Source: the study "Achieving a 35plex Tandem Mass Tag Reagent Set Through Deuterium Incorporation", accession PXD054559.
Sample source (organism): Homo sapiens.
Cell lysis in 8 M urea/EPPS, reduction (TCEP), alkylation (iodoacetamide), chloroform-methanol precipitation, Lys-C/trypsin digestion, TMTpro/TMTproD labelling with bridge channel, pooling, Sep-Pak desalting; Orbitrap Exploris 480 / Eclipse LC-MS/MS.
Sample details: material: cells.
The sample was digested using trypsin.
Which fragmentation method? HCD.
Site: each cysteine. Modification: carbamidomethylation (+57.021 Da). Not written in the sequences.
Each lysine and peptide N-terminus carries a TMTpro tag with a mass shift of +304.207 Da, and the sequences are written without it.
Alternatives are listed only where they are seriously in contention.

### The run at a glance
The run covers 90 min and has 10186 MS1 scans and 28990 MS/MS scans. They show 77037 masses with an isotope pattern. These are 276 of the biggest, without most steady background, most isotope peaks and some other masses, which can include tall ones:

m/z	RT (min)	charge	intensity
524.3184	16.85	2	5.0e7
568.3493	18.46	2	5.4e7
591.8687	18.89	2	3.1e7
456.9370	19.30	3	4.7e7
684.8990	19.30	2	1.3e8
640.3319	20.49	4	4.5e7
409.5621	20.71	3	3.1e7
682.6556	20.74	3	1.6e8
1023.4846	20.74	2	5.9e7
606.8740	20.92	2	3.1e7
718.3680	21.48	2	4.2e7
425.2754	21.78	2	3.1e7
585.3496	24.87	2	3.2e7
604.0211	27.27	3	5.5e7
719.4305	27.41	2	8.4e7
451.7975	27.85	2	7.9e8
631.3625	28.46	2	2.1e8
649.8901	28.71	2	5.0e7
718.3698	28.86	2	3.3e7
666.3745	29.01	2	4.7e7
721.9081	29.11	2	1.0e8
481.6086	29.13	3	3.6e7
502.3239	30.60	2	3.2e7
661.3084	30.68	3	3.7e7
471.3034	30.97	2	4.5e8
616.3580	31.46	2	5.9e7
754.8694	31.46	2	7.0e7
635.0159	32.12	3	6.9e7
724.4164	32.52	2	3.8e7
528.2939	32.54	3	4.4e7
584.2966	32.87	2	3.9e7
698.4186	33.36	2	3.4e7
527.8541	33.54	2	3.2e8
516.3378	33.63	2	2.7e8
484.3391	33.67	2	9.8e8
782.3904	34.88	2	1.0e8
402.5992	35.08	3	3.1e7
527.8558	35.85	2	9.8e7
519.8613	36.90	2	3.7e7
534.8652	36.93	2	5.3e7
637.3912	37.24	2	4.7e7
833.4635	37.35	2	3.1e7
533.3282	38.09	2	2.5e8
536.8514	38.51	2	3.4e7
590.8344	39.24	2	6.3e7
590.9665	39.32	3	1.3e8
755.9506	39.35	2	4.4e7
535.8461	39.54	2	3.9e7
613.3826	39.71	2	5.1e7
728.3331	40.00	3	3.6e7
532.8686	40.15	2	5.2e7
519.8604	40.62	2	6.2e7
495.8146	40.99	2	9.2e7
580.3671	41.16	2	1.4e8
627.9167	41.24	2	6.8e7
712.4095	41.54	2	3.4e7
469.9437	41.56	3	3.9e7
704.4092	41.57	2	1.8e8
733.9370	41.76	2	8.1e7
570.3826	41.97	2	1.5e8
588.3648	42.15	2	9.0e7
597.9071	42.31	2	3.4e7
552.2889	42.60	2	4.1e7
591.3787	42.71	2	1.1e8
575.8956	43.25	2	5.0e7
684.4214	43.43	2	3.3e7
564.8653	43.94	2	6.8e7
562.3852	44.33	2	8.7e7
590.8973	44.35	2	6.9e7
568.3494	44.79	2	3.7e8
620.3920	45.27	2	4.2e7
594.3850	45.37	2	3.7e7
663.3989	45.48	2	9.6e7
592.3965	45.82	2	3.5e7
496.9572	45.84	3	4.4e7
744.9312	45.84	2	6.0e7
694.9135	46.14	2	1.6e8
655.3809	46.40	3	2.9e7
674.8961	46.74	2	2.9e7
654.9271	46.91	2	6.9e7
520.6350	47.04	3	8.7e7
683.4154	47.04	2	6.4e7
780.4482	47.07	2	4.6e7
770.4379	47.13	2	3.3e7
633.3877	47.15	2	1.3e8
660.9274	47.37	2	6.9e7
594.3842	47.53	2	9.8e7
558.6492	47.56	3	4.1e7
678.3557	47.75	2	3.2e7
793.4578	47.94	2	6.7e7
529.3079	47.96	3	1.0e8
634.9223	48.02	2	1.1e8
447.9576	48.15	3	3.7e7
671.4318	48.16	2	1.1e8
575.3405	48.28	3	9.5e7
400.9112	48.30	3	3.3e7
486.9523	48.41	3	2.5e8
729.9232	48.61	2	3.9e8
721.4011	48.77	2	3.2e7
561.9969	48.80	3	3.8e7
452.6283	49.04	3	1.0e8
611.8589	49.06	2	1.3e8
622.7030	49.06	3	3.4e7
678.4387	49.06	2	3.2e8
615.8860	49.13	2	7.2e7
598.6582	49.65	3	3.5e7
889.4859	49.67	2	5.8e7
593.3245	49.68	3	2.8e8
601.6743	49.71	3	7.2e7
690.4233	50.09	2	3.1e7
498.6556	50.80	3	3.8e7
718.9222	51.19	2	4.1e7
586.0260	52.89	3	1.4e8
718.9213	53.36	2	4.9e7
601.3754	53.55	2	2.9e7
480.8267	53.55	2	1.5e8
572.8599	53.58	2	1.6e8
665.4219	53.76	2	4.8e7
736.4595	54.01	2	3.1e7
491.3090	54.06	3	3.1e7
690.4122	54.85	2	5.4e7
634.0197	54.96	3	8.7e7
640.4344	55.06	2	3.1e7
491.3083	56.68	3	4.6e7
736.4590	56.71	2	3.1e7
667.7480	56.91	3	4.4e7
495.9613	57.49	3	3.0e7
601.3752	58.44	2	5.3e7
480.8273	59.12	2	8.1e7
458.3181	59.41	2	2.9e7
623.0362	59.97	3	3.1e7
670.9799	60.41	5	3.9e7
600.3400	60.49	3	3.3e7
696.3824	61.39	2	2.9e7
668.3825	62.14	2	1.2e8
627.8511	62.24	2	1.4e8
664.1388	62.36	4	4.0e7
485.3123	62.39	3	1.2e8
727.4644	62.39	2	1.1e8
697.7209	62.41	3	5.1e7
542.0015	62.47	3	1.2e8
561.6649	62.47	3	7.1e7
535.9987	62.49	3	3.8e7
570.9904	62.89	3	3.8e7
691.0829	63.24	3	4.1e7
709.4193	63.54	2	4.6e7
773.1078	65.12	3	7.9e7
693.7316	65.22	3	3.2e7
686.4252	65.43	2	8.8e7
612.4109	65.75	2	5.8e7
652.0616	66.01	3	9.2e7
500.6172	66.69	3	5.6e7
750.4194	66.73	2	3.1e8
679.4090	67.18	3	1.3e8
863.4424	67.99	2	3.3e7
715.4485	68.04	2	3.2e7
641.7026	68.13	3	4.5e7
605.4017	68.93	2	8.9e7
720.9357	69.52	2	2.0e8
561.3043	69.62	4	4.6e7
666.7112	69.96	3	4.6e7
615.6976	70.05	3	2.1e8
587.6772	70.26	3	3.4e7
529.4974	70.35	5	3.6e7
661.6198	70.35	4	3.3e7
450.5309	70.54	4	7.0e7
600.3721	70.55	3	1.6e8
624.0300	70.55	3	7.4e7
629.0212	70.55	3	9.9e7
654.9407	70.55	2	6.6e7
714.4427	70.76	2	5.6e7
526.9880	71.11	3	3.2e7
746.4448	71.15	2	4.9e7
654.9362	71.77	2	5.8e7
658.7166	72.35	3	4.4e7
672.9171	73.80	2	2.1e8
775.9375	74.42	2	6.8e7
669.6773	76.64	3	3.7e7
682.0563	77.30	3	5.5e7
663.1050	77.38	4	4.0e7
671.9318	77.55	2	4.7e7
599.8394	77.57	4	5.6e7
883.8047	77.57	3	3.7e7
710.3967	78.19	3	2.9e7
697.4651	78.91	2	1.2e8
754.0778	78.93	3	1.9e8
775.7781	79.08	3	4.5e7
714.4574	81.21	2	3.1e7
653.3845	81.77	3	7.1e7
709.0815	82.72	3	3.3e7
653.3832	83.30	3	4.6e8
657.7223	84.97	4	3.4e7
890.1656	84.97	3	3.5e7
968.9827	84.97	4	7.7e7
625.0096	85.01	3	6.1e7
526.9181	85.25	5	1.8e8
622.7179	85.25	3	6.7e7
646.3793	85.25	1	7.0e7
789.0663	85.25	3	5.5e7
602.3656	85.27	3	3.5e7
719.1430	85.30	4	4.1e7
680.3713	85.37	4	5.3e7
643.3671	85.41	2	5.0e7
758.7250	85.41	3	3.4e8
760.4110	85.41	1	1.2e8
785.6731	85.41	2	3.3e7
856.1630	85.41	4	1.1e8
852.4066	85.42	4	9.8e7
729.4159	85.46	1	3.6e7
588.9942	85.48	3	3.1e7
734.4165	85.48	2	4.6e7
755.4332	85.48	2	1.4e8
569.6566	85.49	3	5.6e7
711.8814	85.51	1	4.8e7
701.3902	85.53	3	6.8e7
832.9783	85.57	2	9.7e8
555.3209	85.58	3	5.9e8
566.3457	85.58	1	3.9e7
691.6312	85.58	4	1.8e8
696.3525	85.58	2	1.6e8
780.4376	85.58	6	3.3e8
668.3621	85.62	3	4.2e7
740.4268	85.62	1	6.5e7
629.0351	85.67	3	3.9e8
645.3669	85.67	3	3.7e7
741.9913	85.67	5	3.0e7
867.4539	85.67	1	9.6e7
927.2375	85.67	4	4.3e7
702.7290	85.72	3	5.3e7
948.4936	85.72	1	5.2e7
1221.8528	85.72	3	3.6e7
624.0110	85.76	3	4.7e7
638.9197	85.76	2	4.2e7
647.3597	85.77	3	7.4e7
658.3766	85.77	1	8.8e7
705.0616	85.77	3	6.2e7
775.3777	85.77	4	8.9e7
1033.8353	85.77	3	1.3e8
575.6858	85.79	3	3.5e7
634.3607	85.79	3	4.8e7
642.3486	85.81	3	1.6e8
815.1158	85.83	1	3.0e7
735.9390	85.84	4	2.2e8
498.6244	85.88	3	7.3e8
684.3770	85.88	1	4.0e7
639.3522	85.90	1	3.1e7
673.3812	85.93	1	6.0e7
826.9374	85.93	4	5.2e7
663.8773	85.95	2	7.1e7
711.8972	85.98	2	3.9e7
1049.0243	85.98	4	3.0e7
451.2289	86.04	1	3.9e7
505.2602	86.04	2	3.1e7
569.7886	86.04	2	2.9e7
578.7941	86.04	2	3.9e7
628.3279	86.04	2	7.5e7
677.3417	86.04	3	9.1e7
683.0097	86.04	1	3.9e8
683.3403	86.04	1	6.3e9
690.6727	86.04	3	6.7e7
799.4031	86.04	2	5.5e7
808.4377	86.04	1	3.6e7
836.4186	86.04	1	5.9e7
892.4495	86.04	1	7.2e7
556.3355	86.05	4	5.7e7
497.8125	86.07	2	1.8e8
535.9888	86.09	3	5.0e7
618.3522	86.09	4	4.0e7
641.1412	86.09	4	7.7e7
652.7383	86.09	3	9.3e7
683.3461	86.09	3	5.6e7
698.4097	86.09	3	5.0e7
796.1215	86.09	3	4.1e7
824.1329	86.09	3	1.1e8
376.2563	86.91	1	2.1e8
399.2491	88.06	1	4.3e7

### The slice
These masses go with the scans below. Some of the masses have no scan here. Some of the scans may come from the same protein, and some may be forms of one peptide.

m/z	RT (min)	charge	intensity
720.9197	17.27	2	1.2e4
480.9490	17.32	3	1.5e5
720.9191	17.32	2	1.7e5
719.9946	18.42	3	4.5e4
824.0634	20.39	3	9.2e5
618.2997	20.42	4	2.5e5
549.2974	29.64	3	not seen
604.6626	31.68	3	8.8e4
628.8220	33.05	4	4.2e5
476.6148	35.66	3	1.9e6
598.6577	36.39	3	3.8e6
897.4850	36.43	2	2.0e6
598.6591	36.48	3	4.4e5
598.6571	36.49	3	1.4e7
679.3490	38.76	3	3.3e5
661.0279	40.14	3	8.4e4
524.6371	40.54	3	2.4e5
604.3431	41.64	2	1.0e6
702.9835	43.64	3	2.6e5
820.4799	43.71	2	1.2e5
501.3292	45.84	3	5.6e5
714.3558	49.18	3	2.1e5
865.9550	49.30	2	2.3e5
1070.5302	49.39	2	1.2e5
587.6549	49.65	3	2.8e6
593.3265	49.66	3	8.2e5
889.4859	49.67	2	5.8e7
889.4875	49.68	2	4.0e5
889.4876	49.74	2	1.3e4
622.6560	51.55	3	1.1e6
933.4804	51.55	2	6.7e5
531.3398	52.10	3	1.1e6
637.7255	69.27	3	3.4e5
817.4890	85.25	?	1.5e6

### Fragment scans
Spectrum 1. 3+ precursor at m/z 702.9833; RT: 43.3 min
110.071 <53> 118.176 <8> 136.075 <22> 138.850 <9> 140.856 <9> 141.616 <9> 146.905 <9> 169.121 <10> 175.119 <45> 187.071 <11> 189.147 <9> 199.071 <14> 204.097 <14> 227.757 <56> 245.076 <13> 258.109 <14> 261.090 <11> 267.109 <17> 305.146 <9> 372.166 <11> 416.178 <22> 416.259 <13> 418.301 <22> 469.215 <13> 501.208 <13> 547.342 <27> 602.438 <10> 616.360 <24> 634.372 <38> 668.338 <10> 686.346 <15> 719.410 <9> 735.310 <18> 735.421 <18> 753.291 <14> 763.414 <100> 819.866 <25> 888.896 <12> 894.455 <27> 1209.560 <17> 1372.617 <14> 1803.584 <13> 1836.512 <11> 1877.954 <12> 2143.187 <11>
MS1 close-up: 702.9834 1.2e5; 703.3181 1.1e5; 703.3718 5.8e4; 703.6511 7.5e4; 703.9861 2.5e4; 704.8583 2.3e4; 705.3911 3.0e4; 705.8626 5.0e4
Labelled peaks: y2 +AN (204.10), y4 +HQ (469.22), y6 +HE (735.31), b1 +L (418.30), b2 +E (547.34), b3 +S (634.37), b4 +E (763.41), b5 +M (894.46), b8 +EDA (1209.56), b9 +Y (1372.62), b11^2 +HE (819.87), y2-NH3 (187.07), b3-H2O (616.36), a4 (735.42), internal ED (245.08), internal EM (261.09), internal HE (267.11), internal AYH (372.17), internal AYHE (501.21), H immonium (110.07), Y immonium (136.08)
Best candidate: LESEMEDAYHEHQAN
Probability: 99%
Protein: Splicing factor, proline- and glutamine-rich (SFPQ, P23246)

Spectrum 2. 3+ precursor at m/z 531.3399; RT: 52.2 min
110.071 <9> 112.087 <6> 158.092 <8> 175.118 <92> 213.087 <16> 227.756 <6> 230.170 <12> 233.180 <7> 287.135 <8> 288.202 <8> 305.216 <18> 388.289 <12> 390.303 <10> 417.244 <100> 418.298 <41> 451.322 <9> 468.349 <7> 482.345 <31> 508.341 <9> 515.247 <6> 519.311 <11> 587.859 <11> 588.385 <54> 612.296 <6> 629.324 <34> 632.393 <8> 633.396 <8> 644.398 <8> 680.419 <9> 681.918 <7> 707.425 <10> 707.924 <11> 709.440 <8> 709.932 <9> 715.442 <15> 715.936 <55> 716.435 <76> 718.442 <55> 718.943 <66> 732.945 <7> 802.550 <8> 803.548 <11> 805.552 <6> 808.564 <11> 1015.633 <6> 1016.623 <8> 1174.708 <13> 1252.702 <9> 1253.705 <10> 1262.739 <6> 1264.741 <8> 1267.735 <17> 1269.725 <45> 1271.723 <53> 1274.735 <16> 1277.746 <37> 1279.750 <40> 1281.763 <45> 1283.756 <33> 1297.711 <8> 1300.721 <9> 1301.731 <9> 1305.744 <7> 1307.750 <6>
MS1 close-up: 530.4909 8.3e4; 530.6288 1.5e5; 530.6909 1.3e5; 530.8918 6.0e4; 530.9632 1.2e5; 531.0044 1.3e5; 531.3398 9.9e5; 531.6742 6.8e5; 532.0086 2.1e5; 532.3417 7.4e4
Labelled peaks: y1 +R (175.12), y3 +IE (417.24), y5 +PD (629.32), y7 +LK (1174.71), y7^2 (587.86), b1 +L (418.30), b3^2 +LK (482.35), b5^2 +PD (588.39), y1-NH3 (158.09), y2-NH3 (287.14), y4-NH3 (515.25), y5-NH3 (612.30), a1 (390.30), R-NH3 immonium (112.09), intact tag (305.22)
Best candidate: LLKPDIER
Probability: 90%
Protein: Transcription elongation factor, mitochondrial (TEFM, Q96QE5)

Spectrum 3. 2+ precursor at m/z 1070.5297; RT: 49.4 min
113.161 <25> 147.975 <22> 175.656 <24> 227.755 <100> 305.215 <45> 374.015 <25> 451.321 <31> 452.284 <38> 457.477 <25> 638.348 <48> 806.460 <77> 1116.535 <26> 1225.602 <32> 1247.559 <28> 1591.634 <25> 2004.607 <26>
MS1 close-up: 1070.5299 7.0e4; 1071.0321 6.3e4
Labelled peaks: y1 +K (451.32), y4 +PEE (806.46), y8 (1225.60), b1 +F (452.28), b3 +GE (638.35), b7 (1116.54), b8 +M (1247.56), intact tag (305.22)
Best candidate: FGEYNSNMSPEEK
Probability: 99%
Protein: Nucleolar protein 14 (NOP14, P78316)

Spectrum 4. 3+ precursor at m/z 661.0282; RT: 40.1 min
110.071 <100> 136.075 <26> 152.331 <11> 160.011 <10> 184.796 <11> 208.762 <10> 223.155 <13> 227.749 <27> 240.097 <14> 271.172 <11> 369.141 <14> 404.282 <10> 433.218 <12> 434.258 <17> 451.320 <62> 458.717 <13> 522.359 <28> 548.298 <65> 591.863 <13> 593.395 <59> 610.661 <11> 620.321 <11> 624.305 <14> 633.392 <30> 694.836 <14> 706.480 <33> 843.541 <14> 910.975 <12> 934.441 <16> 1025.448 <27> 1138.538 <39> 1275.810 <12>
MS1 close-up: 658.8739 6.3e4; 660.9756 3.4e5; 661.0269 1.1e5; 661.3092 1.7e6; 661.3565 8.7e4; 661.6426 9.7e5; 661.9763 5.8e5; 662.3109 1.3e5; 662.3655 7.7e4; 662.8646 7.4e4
Labelled peaks: y1 +K (451.32), y2 +A (522.36), y3 +A (593.40), y4 +L (706.48), y5 +H (843.54), b3 +DAE (620.32), b7 (1025.45), b8 +L (1138.54), b10^2 +HL (694.84), H immonium (110.07)
Best candidate: DAEGSTCLHLAAK
Probability: 99%
Protein: Histone-lysine N-methyltransferase EHMT1 (EHMT1, Q9H9B1)

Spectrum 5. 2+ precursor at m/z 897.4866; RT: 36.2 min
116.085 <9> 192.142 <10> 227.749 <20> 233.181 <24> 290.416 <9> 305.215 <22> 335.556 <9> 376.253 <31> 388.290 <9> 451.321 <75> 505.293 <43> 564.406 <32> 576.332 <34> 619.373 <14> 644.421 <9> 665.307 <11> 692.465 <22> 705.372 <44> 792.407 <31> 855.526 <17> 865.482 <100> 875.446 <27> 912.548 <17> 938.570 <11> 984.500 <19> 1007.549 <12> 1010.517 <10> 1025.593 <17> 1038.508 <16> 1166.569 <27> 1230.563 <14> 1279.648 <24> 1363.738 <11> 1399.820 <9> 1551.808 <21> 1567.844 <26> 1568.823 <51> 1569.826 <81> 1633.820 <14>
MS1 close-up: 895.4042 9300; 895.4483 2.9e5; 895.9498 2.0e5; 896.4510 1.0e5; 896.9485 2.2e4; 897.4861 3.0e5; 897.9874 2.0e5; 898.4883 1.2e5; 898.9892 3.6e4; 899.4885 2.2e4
Labelled peaks: y1 +K (451.32), y2 +I (564.41), y3 +Q (692.47), y4 +Y (855.53), b1 +A (376.25), b2 +E (505.29), b3 +A (576.33), b4 +E (705.37), b5 +S (792.41), b8 +M[Oxidation]YQ (1230.56), y5-CH4SO (938.57), y6-CH4SO (1025.59), b6-CH4SO (875.45), b7-CH4SO (1038.51), b8-CH4SO (1166.57), b9-CH4SO (1279.65), parent-CH4SO^2 (865.48), intact tag (305.22)
Best candidate: AEAESM[Oxidation]YQIK
Probability: 99%
Protein: Keratin, type II cytoskeletal 8 (KRT8, P05787) (or a close relative)

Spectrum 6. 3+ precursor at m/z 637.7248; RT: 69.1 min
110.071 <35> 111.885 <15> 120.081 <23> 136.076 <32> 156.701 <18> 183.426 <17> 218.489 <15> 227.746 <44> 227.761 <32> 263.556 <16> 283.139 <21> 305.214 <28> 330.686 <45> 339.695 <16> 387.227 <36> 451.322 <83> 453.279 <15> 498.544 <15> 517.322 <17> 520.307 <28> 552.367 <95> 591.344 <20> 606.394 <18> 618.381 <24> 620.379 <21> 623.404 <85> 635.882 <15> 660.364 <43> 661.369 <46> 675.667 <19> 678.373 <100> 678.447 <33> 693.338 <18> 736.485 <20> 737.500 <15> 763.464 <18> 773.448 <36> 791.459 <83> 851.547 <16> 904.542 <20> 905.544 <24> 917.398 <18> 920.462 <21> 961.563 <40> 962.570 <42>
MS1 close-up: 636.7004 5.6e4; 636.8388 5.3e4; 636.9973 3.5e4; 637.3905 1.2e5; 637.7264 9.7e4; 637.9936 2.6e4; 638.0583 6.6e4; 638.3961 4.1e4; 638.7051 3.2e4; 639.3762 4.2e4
Labelled peaks: y1 +K (451.32), y2 +T (552.37), y3 +A (623.40), y4 +L (736.49), b2 +SQ (520.31), b3 +A (591.34), b4 +S (678.37), b5 +I (791.46), b6 +I (904.54), b7 +G (961.56), b4-H2O (660.36), b5-H2O (773.45), a5 (763.46), intact tag (305.21), b4-H2O iso1 (661.37), b6 iso1 (905.54), b7 iso1 (962.57)
Best candidate: SQASIIGVNLATK at M+1
Probability: 99%
Protein: Kinesin-like protein KIF20B (KIF20B, Q96Q89)

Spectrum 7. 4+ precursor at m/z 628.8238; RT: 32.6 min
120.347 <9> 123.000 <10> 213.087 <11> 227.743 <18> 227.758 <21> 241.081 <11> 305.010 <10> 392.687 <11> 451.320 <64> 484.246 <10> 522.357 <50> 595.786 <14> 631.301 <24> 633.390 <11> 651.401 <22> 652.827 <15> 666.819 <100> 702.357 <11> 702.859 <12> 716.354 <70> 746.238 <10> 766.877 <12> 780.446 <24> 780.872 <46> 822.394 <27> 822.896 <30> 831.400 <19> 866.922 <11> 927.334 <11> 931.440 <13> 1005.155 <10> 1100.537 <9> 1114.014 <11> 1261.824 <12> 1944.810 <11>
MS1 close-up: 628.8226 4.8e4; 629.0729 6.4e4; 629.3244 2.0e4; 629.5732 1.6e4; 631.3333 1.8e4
Labelled peaks: y1 +K (451.32), y2 +A (522.36), y3 +E (651.40), y4 +E (780.45), b8^2 (595.79), b9^2 +A (631.30), b10^2 +A (666.82), b11^2 +V (716.35), b12^2 +E (780.87), b13^2 +T (831.40), b14^2 +A (866.92), b15^2 +E (931.44), y3-H2O (633.39), b13-H2O^2 (822.39), b13-NH3^2 (822.90)
Best candidate: SDEPARDDAAVETAEEAK
Probability: 99%
Protein: Biogenesis of lysosome-related organelles complex 1 subunit 2 (BLOC1S2, Q6QNY1)

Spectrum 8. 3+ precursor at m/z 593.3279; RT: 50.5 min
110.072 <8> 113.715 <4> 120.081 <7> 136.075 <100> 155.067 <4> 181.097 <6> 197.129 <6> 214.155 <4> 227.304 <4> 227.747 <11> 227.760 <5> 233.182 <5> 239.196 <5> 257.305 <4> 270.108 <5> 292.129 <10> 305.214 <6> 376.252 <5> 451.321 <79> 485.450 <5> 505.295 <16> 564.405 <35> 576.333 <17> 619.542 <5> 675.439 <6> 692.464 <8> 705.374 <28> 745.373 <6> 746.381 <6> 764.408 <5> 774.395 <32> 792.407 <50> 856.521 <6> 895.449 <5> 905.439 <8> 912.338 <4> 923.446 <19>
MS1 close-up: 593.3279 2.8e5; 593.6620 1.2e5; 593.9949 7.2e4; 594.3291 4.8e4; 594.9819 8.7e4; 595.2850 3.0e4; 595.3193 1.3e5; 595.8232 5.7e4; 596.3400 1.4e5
Compared with scan 5, this peptide measures about 16.00 Da lighter. The peaks in common include that scan's b1, b2, b3, b4, b5, y1, y2 and y3.
Labelled peaks: y1 +K (451.32), y2 +I (564.41), y3 +Q (692.46), b1 +A (376.25), b2 +E (505.30), b3 +A (576.33), b4 +E (705.37), b5 +S (792.41), b6 +M (923.45), y3-NH3 (675.44), b5-H2O (774.40), b6-H2O (905.44), a5 (764.41), a6 (895.45), internal YQ (292.13), Y immonium (136.08), intact tag (305.21)
Best candidate: AEAESMYQIK
Probability: 99%
Protein: Keratin, type II cytoskeletal 8 (KRT8, P05787) (or a close relative)

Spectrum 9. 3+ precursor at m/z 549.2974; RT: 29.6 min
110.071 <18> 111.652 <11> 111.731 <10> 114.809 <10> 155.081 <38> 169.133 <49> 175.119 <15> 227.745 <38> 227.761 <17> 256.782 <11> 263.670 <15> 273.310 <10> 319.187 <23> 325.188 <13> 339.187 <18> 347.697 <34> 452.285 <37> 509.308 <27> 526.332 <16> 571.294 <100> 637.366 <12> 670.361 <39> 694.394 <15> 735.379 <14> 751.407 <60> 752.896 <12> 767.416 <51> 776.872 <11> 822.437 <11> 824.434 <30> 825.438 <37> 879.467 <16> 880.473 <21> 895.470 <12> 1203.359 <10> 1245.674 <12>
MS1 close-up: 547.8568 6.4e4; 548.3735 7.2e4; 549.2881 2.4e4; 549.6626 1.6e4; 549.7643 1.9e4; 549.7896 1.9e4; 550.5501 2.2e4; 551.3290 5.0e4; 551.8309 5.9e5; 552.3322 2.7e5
Labelled peaks: y1 +R (175.12), y6 (571.29), y7 +V (670.36), y8 +P (767.42), y9 +G (824.43), y10 +A (895.47), b1 +F (452.29), b2 +G (509.31), b3 +Q (637.37), b4 +G (694.39), b5 +G (751.41), b6 +A (822.44), b7 +G (879.47), internal GP (155.08), internal AGPV (325.19)
Best candidate: FGQGGAGPVGGQGPR
Probability: 99%
Protein: Splicing factor, proline- and glutamine-rich (SFPQ, P23246)

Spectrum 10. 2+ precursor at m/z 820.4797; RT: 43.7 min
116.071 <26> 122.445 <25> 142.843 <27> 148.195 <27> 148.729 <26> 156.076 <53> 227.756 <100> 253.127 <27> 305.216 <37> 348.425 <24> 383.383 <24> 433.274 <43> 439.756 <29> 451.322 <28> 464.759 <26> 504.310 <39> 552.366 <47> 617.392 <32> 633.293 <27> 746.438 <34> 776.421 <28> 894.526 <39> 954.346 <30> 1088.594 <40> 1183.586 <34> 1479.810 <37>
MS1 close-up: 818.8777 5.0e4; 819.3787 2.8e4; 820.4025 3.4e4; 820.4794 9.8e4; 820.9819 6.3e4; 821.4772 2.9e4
Labelled peaks: y1 +K (451.32), y2 +T (552.37), y6 (894.53), b1 +Q (433.27), b2 +A (504.31), b3 +L (617.39), b4 +E (746.44), b8 (1088.59), intact tag (305.22)
Best candidate: QALEGGLDTK
Probability: 99%
Protein: Ski oncogene (SKI, P12755)

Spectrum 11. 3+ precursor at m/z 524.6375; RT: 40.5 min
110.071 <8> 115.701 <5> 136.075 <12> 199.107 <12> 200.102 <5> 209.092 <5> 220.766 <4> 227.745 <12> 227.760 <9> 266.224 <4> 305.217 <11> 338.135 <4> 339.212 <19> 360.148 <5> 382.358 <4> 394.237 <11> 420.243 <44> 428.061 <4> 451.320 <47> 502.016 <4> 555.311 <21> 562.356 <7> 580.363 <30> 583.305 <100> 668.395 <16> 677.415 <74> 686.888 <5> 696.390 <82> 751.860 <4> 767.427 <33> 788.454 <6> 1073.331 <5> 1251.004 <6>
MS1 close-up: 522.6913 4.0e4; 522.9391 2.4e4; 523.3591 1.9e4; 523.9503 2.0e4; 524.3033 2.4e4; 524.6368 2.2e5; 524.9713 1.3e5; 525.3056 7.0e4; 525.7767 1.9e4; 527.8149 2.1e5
Labelled peaks: y1 +K (451.32), y2 +E (580.36), y3 +P (677.42), y3^2 (339.21), b1 +D (420.24), b2 +Y (583.31), b3 +L (696.39), b4 +A (767.43), y2-H2O (562.36), y4-NH3 (788.45), y4-H2O^2 (394.24), a2 (555.31), a3 (668.40), internal AQ (200.10), Y immonium (136.08), intact tag (305.22)
Best candidate: DYLAQPEK
Probability: 99%
Protein: NAD-capped RNA hydrolase NUDT12 (NUDT12, Q9BQG2)

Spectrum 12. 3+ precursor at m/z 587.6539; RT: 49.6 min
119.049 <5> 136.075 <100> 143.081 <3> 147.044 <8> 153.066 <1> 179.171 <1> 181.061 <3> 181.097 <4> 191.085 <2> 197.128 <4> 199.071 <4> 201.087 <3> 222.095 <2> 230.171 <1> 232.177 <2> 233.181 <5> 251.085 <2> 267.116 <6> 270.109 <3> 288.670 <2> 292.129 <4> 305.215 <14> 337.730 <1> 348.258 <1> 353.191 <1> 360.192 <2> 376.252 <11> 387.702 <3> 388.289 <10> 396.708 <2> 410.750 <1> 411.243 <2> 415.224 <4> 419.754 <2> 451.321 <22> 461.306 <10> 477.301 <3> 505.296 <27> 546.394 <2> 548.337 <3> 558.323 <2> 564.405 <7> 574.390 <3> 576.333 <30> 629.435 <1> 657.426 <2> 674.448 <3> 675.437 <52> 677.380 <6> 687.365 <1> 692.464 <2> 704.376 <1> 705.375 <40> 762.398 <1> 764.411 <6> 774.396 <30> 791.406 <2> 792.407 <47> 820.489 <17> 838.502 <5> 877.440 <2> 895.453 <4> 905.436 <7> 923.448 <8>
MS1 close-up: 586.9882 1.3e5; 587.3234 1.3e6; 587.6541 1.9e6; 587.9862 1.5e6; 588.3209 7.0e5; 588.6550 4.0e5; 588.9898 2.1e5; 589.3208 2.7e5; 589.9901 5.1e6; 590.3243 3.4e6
Relative to scan 8, the neutral mass is about 17.02 Da lighter. Recurring here: that scan's b1, b2, b3, b4, b5, b6, y1 and y2. Shifted by that mass: scan 8's y3 to 675.44.
Labelled peaks: y1 +K (451.32), y2 +I (564.41), y3 +Q[Ammonia-loss] (675.44), y4 +Y (838.50), y4^2 (419.75), b1 +A (376.25), b2 +E (505.30), b3 +A (576.33), b4 +E (705.38), b5 +S (792.41), b6 +M (923.45), y2-H2O (546.39), y3-H2O (657.43), y4-H2O (820.49), y4-NH3^2 (411.24), b3-H2O (558.32), b4-H2O (687.37), b5-H2O (774.40), b6-H2O (905.44), a1 (348.26), a2 (477.30), a3 (548.34), a4 (677.38), a5 (764.41), a6 (895.45), internal EA (201.09), Y immonium (136.08), intact tag (305.22)
Best candidate: AEAESMYQ[Ammonia-loss]IK
Probability: 65%
Alternatives: anything else (prob. 35%)
Protein: Keratin, type II cytoskeletal 8 (KRT8, P05787) (or a close relative), if the peptide is right

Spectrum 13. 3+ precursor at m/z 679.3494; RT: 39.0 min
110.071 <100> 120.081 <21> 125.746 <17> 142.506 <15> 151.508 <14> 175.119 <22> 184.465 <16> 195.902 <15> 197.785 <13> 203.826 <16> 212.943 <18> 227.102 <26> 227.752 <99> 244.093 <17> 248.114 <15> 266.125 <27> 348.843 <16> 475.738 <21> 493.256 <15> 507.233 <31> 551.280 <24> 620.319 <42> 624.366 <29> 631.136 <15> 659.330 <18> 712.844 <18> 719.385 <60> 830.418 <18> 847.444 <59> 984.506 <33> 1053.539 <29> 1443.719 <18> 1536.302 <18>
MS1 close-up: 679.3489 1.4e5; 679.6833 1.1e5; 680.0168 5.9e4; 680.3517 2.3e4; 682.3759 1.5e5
Labelled peaks: y1 +R (175.12), y4 +SMN (507.23), y5 +L (620.32), y6 +V (719.39), y7 +Q (847.44), y8 +H (984.51), b3 +TFA (624.37), b9^2 (659.33), y7-NH3 (830.42), internal QD (244.09), internal QH (266.13), H immonium (110.07), F immonium (120.08)
Best candidate: TFAQDGQHQVLSMNR
Probability: 99%
Protein: Transcription elongation factor, mitochondrial (TEFM, Q96QE5)

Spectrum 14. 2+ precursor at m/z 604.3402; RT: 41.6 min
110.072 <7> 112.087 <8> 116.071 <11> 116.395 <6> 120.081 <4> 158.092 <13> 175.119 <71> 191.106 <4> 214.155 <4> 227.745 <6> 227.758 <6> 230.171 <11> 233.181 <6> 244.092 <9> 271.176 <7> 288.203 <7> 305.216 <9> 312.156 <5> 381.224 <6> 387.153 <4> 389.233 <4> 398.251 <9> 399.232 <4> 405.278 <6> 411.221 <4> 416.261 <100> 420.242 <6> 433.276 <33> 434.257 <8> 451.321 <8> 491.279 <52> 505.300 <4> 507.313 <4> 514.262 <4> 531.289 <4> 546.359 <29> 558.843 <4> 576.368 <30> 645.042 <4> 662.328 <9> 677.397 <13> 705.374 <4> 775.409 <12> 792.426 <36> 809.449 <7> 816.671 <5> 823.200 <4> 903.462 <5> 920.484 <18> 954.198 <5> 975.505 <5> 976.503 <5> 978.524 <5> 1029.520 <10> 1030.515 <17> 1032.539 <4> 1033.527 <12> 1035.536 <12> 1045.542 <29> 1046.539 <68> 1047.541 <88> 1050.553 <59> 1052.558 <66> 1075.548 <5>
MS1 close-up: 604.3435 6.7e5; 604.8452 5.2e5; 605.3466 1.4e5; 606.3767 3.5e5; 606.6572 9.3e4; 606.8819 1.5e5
Labelled peaks: y1 +R (175.12), y2 +L (288.20), y3 +Q (416.26), y4 +D (531.29), y5 +M (662.33), y6 +I (775.41), b1 +Q (433.28), b2 +I (546.36), b3 +M (677.40), b4 +D (792.43), b5 +Q (920.48), y1-NH3 (158.09), y2-NH3 (271.18), y3-H2O (398.25), y3-NH3 (399.23), y4-NH3 (514.26), b5-NH3 (903.46), a1 (405.28), R-NH3 immonium (112.09), intact tag (305.22)
Best candidate: QIMDQLR
Probability: 90%
Protein: Mediator of RNA polymerase II transcription subunit 30 (MED30, Q96HR3)

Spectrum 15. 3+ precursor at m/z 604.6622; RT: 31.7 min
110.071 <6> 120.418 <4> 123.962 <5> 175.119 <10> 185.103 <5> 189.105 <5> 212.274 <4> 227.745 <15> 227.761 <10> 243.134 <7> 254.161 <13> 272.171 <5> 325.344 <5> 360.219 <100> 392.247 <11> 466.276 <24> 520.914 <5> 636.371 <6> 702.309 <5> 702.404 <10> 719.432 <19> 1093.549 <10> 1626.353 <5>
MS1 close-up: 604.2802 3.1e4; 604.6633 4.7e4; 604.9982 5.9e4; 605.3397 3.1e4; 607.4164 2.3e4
Labelled peaks: y1 +R (175.12), y2 +P (272.17), y4 +PP (466.28), y6 +PR (719.43), y6^2 (360.22), b1 +S (392.25), b3 +PF (636.37), b8 (1093.55), y2-H2O (254.16), y6-NH3 (702.40)
Best candidate: SPFSGPTDPRPPPR
Probability: 90%
Protein: Transcription factor p65 (RELA, Q04206)

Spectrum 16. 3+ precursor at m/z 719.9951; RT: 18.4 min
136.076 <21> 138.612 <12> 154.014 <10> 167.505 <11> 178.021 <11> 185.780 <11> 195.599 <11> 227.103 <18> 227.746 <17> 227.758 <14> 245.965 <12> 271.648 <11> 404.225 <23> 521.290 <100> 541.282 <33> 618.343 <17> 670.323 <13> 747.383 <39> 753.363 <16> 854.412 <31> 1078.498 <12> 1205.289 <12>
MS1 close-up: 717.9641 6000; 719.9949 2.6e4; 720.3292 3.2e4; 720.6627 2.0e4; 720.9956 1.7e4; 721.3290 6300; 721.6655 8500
Labelled peaks: y4 (404.23), y5 +H (541.28), y6 +E (670.32), b2 +TD (521.29), b3 +P (618.34), b4 +E (747.38), y7-CH4SO (753.36), y8-CH4SO (854.41), internal PE (227.10), Y immonium (136.08)
Best candidate: TDPENTDYTM[Oxidation]EHGATR
Probability: 90%
Protein: Splicing factor YJU2 (YJU2, Q9BW85)

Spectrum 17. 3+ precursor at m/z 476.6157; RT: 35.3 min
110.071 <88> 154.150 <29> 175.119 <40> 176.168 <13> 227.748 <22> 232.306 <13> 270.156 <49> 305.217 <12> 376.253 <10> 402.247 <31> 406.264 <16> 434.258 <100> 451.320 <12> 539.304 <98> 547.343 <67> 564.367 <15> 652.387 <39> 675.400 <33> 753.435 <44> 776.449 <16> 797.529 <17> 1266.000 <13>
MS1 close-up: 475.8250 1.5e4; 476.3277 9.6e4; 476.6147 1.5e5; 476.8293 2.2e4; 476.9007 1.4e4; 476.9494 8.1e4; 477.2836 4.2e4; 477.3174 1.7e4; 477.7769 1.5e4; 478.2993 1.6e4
Labelled peaks: y1 +R (175.12), y3 +NL (402.25), y4 +H (539.30), y4^2 (270.16), y5 +L (652.39), y6 +T (753.44), b1 +E (434.26), b2 +L (547.34), b3 +Q (675.40), b4 +T (776.45), a1 (406.26), H immonium (110.07), intact tag (305.22)
Best candidate: ELQTLHNLR
Probability: 99%
Protein: Kinesin-1 heavy chain (KIF5B, P33176) (or a close relative)

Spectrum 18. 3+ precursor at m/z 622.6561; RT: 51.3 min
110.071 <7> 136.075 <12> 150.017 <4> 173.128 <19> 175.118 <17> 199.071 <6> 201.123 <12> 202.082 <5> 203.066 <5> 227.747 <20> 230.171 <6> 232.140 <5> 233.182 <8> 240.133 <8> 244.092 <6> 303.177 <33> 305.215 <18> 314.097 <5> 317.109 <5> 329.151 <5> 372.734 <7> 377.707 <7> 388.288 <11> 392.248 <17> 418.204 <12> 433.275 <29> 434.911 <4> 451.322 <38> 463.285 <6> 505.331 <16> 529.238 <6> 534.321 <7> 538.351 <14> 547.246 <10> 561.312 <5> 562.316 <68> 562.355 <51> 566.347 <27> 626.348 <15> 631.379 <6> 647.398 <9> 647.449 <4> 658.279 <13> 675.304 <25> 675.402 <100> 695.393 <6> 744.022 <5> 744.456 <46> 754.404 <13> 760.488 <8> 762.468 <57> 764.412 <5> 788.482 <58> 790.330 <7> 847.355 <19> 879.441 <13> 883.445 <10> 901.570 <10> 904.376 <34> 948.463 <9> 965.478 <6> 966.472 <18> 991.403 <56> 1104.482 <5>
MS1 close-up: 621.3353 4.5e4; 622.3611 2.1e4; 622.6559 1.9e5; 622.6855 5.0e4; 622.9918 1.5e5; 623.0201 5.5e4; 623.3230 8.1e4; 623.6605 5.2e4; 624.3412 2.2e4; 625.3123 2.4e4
Labelled peaks: y1 +R (175.12), y2 +G (232.14), y3 +A (303.18), y4 +D (418.20), y5 +E (547.25), y6 +Q (675.30), y7 +D (790.33), y8 +G (847.36), y9 +G (904.38), y10 +S (991.40), y11 +L (1104.48), b1 +S (392.25), b2 +L (505.33), b3 +G (562.36), b5 +LS (762.47), y5-H2O (529.24), y6-NH3 (658.28), y6-H2O^2 (329.15), b5-H2O (744.46), internal SGG (202.08), internal DAG (244.09), internal SGGD (317.11), intact tag (305.22)
Best candidate: SLGLSLSGGDQEDAGR
Probability: 99%
Protein: N-acetyl-D-glucosamine kinase (NAGK, Q9UJ70)

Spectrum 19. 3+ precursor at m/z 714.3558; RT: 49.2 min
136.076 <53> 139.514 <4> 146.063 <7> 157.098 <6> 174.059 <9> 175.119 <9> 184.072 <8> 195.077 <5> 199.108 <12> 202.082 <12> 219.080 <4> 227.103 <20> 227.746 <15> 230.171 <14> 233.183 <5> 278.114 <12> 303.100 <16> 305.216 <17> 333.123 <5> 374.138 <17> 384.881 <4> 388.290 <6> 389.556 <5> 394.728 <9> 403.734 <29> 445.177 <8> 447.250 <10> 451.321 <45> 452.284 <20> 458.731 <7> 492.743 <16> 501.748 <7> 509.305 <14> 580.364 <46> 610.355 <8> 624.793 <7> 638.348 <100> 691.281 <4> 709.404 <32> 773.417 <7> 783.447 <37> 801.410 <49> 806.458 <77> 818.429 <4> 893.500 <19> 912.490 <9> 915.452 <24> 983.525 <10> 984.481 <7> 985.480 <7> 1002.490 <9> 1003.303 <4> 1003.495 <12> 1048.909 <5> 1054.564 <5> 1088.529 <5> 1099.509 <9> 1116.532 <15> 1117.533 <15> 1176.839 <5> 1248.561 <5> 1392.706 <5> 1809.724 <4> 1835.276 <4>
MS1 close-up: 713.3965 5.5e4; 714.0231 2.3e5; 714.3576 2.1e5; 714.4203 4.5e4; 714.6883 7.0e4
Labelled peaks: y1 +K (451.32), y2 +E (580.36), y3 +E (709.40), y4 +P (806.46), y4^2 (403.73), y5 +S (893.50), y5^2 (447.25), b1 +F (452.28), b2 +G (509.31), b3 +E (638.35), b4 +Y (801.41), b5 +N (915.45), b6 +S (1002.49), b7 +N (1116.53), y4-H2O^2 (394.73), b6-H2O (984.48), b7-NH3 (1099.51), a3 (610.36), a4 (773.42), internal NS-H2O (184.07), internal PE-CO (199.11), internal NS (202.08), internal MS (219.08), internal PE (227.10), internal YN (278.11), internal SNM (333.12), internal MSPE (445.18), Y immonium (136.08), intact tag (305.22), b6-H2O iso1 (985.48), b6 iso1 (1003.50), b7 iso1 (1117.53)
Best candidate: FGEYNSNMSPEEK at M+1
Probability: 98%
Protein: Nucleolar protein 14 (NOP14, P78316)

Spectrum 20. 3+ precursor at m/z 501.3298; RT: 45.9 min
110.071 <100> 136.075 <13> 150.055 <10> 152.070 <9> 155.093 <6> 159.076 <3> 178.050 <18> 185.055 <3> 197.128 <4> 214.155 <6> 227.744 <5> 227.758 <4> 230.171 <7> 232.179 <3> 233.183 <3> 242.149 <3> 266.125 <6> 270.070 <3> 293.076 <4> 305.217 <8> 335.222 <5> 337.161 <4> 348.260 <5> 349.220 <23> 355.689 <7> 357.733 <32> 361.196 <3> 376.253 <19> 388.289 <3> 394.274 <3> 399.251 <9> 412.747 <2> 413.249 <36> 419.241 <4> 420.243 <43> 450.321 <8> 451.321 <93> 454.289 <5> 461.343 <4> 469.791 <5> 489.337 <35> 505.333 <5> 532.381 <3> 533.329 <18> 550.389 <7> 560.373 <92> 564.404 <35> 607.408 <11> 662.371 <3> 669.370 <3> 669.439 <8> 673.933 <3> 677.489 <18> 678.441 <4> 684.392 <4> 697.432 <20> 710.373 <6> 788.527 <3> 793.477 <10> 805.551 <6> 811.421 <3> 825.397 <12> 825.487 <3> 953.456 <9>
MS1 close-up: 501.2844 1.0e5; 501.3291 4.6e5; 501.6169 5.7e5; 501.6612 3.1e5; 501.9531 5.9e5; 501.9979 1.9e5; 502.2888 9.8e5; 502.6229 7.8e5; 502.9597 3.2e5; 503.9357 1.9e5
Labelled peaks: y1 +K (451.32), y2 +I (564.40), y3 +L (677.49), y4 +Q (805.55), b1 +A (376.25), b2 +I (489.34), b3 +A (560.37), b4 +H (697.43), b4^2 (349.22), b5 +Q (825.49), b5^2 (413.25), b6^2 +L (469.79), y4-NH3 (788.53), a1 (348.26), a2 (461.34), a3 (532.38), a4 (669.44), internal QL-CO (214.16), internal QL (242.15), internal HQ (266.13), internal AHQ (337.16), H immonium (110.07), intact tag (305.22)
Best candidate: AIAHQLIK
Probability: 99%
Protein: NAD-capped RNA hydrolase NUDT12 (NUDT12, Q9BQG2)

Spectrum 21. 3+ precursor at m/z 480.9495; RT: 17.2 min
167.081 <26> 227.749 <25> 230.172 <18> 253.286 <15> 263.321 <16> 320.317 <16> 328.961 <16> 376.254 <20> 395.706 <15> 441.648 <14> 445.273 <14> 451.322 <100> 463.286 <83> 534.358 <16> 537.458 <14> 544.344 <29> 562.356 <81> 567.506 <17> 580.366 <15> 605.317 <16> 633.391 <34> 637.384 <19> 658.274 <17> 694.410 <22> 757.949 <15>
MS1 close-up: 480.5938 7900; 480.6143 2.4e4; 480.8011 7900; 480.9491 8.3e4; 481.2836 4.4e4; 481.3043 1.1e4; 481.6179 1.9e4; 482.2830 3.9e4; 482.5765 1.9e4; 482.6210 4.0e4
Labelled peaks: y1 +K (451.32), y2 +E (580.37), y3 +G (637.38), y4 +G (694.41), b1 +A (376.25), b2 +S (463.29), b3 +V (562.36), b4 +A (633.39), b2-H2O (445.27), b3-H2O (544.34), a3 (534.36)
Best candidate: ASVANGGEK
Probability: 99%
Protein: UPF0488 protein C8orf33 (C8orf33, Q9H7E9)

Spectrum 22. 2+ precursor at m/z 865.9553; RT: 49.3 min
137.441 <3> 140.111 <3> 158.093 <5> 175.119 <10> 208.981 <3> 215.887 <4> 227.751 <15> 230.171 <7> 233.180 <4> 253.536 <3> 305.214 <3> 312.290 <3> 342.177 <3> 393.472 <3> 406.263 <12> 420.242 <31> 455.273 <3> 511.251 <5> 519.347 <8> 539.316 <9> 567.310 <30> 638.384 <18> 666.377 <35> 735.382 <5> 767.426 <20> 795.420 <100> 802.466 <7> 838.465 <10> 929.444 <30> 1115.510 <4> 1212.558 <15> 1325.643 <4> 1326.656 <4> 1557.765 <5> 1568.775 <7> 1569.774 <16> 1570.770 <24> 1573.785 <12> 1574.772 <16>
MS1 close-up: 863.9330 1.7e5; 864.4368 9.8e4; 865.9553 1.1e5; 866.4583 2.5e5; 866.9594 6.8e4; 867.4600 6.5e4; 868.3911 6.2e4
Labelled peaks: y1 +R (175.12), y7 (929.44), y9 +AD (1115.51), y10 +P (1212.56), y11 +L (1325.64), b1 +T (406.26), b2 +L (519.35), b5 +PAD (802.47), y1-NH3 (158.09), intact tag (305.21), y11 iso1 (1326.66)
Best candidate: TLPADVQNYYSR
Probability: 90%
Protein: Protein SCAF11 (SCAF11, Q99590)

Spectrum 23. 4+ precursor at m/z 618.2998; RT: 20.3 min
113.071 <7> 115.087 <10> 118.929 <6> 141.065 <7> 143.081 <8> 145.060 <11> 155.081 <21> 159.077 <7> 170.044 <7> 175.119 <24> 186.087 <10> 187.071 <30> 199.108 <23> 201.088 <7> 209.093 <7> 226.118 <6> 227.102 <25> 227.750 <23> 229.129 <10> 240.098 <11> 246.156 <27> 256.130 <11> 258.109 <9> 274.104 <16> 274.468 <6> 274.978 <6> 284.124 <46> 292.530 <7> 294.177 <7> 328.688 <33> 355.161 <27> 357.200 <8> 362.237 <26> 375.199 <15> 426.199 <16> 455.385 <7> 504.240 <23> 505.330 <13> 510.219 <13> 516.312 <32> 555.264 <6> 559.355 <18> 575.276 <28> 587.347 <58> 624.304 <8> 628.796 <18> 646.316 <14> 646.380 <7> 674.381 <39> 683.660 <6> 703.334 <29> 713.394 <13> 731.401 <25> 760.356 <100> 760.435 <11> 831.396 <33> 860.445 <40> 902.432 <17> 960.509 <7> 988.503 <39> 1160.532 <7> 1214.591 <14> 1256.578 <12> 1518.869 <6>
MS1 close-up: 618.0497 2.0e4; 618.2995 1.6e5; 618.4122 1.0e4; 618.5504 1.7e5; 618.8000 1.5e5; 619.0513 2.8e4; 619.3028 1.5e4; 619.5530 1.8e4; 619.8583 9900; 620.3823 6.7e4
Labelled peaks: y1 +R (175.12), y2 +A (246.16), y3 +E (375.20), y4 +E (504.24), y5 +A (575.28), y6 +A (646.32), y7 +G (703.33), y8 +G (760.36), y9 +A (831.40), y10 +A (902.43), y14 (1256.58), y14^2 (628.80), b1 +G (362.24), b3 +PG (516.31), b4 +A (587.35), b5 +S (674.38), b6 +G (731.40), b7 +E (860.45), b8 +Q (988.50), b10 +PE (1214.59), y2-NH3 (229.13), b6-H2O (713.39), a4 (559.36), a5 (646.38), a8 (960.51), internal AA-CO (115.09), internal AS-H2O (141.07), internal AA (143.08), internal SG (145.06), internal PG (155.08), internal AS (159.08), internal AGG (186.09), internal GE (187.07), internal PE-CO (199.11), internal EA (201.09), internal PE-H2O (209.09), internal QP (226.12), internal PE (227.10), internal EQ-H2O (240.10), internal EQ (258.11), internal SGE (274.10), internal EPG (284.12), internal EQP (355.16), internal PGEAA (426.20), internal PEPGE (510.22)
Best candidate: GPGASGEQPEPGEAAAGGAAEEAR
Probability: 99%
Protein: Golgi resident protein GCP60 (ACBD3, Q9H3P7)

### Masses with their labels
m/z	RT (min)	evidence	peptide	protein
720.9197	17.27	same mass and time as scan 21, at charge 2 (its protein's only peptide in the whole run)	ASVANGGEK	C8orf33 (rests on one peptide)
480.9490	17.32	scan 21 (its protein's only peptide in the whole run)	ASVANGGEK	C8orf33 (rests on one peptide)
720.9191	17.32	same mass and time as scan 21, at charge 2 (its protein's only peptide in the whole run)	ASVANGGEK	C8orf33 (rests on one peptide)
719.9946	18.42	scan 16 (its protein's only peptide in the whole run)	TDPENTDYTM[Oxidation]EHGATR	YJU2 (rests on one peptide)
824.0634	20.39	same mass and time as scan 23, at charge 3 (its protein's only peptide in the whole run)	GPGASGEQPEPGEAAAGGAAEEAR	ACBD3 (rests on one peptide)
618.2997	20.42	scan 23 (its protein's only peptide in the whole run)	GPGASGEQPEPGEAAAGGAAEEAR	ACBD3 (rests on one peptide)
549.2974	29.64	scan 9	FGQGGAGPVGGQGPR	SFPQ
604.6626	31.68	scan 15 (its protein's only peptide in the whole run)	SPFSGPTDPRPPPR	RELA (rests on one peptide)
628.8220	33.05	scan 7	SDEPARDDAAVETAEEAK	BLOC1S2
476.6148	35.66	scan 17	ELQTLHNLR	KIF5B (or a close relative)
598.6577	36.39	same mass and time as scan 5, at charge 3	AEAESM[Oxidation]YQIK	KRT8 (or a close relative)
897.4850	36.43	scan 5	AEAESM[Oxidation]YQIK	KRT8 (or a close relative)
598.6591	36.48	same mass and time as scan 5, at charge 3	AEAESM[Oxidation]YQIK	KRT8 (or a close relative)
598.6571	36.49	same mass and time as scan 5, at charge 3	AEAESM[Oxidation]YQIK	KRT8 (or a close relative)
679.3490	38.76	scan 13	TFAQDGQHQVLSMNR	TEFM
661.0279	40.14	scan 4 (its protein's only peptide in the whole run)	DAEGSTCLHLAAK	EHMT1 (rests on one peptide)
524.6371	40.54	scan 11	DYLAQPEK	NUDT12
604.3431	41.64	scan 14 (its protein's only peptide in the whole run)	QIMDQLR	MED30 (rests on one peptide)
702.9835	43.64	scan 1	LESEMEDAYHEHQAN	SFPQ
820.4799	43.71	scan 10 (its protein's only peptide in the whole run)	QALEGGLDTK	SKI (rests on one peptide)
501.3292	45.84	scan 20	AIAHQLIK	NUDT12
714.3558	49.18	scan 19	FGEYNSNMSPEEK at M+1	NOP14
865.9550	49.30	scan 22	TLPADVQNYYSR	SCAF11
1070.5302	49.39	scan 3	FGEYNSNMSPEEK	NOP14
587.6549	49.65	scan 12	AEAESMYQ[Ammonia-loss]IK (uncertain)	KRT8 (or a close relative), if the peptide is right
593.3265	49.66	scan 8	AEAESMYQIK	KRT8 (or a close relative)
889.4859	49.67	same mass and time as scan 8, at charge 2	AEAESMYQIK	KRT8 (or a close relative)
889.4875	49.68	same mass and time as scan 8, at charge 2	AEAESMYQIK	KRT8 (or a close relative)
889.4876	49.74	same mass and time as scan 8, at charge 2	AEAESMYQIK	KRT8 (or a close relative)
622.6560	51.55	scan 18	SLGLSLSGGDQEDAGR	NAGK
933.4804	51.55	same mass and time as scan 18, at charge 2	SLGLSLSGGDQEDAGR	NAGK
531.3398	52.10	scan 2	LLKPDIER	TEFM
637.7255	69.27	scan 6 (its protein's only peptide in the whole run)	SQASIIGVNLATK at M+1	KIF20B (rests on one peptide)
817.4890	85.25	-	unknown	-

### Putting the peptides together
- Scans 1 and 9: 2 peptides of Splicing factor, proline- and glutamine-rich (SFPQ, P23246). These scans cover residues 519-533 and 667-681 of its 707 residues.
- Scans 2 and 13: 2 peptides of Transcription elongation factor, mitochondrial (TEFM, Q96QE5). These scans cover residues 154-161 and 264-278 of its 360 residues.
- Scans 11 and 20: 2 peptides of NAD-capped RNA hydrolase NUDT12 (NUDT12, Q9BQG2). These scans cover residues 186-193 and 446-453 of its 462 residues.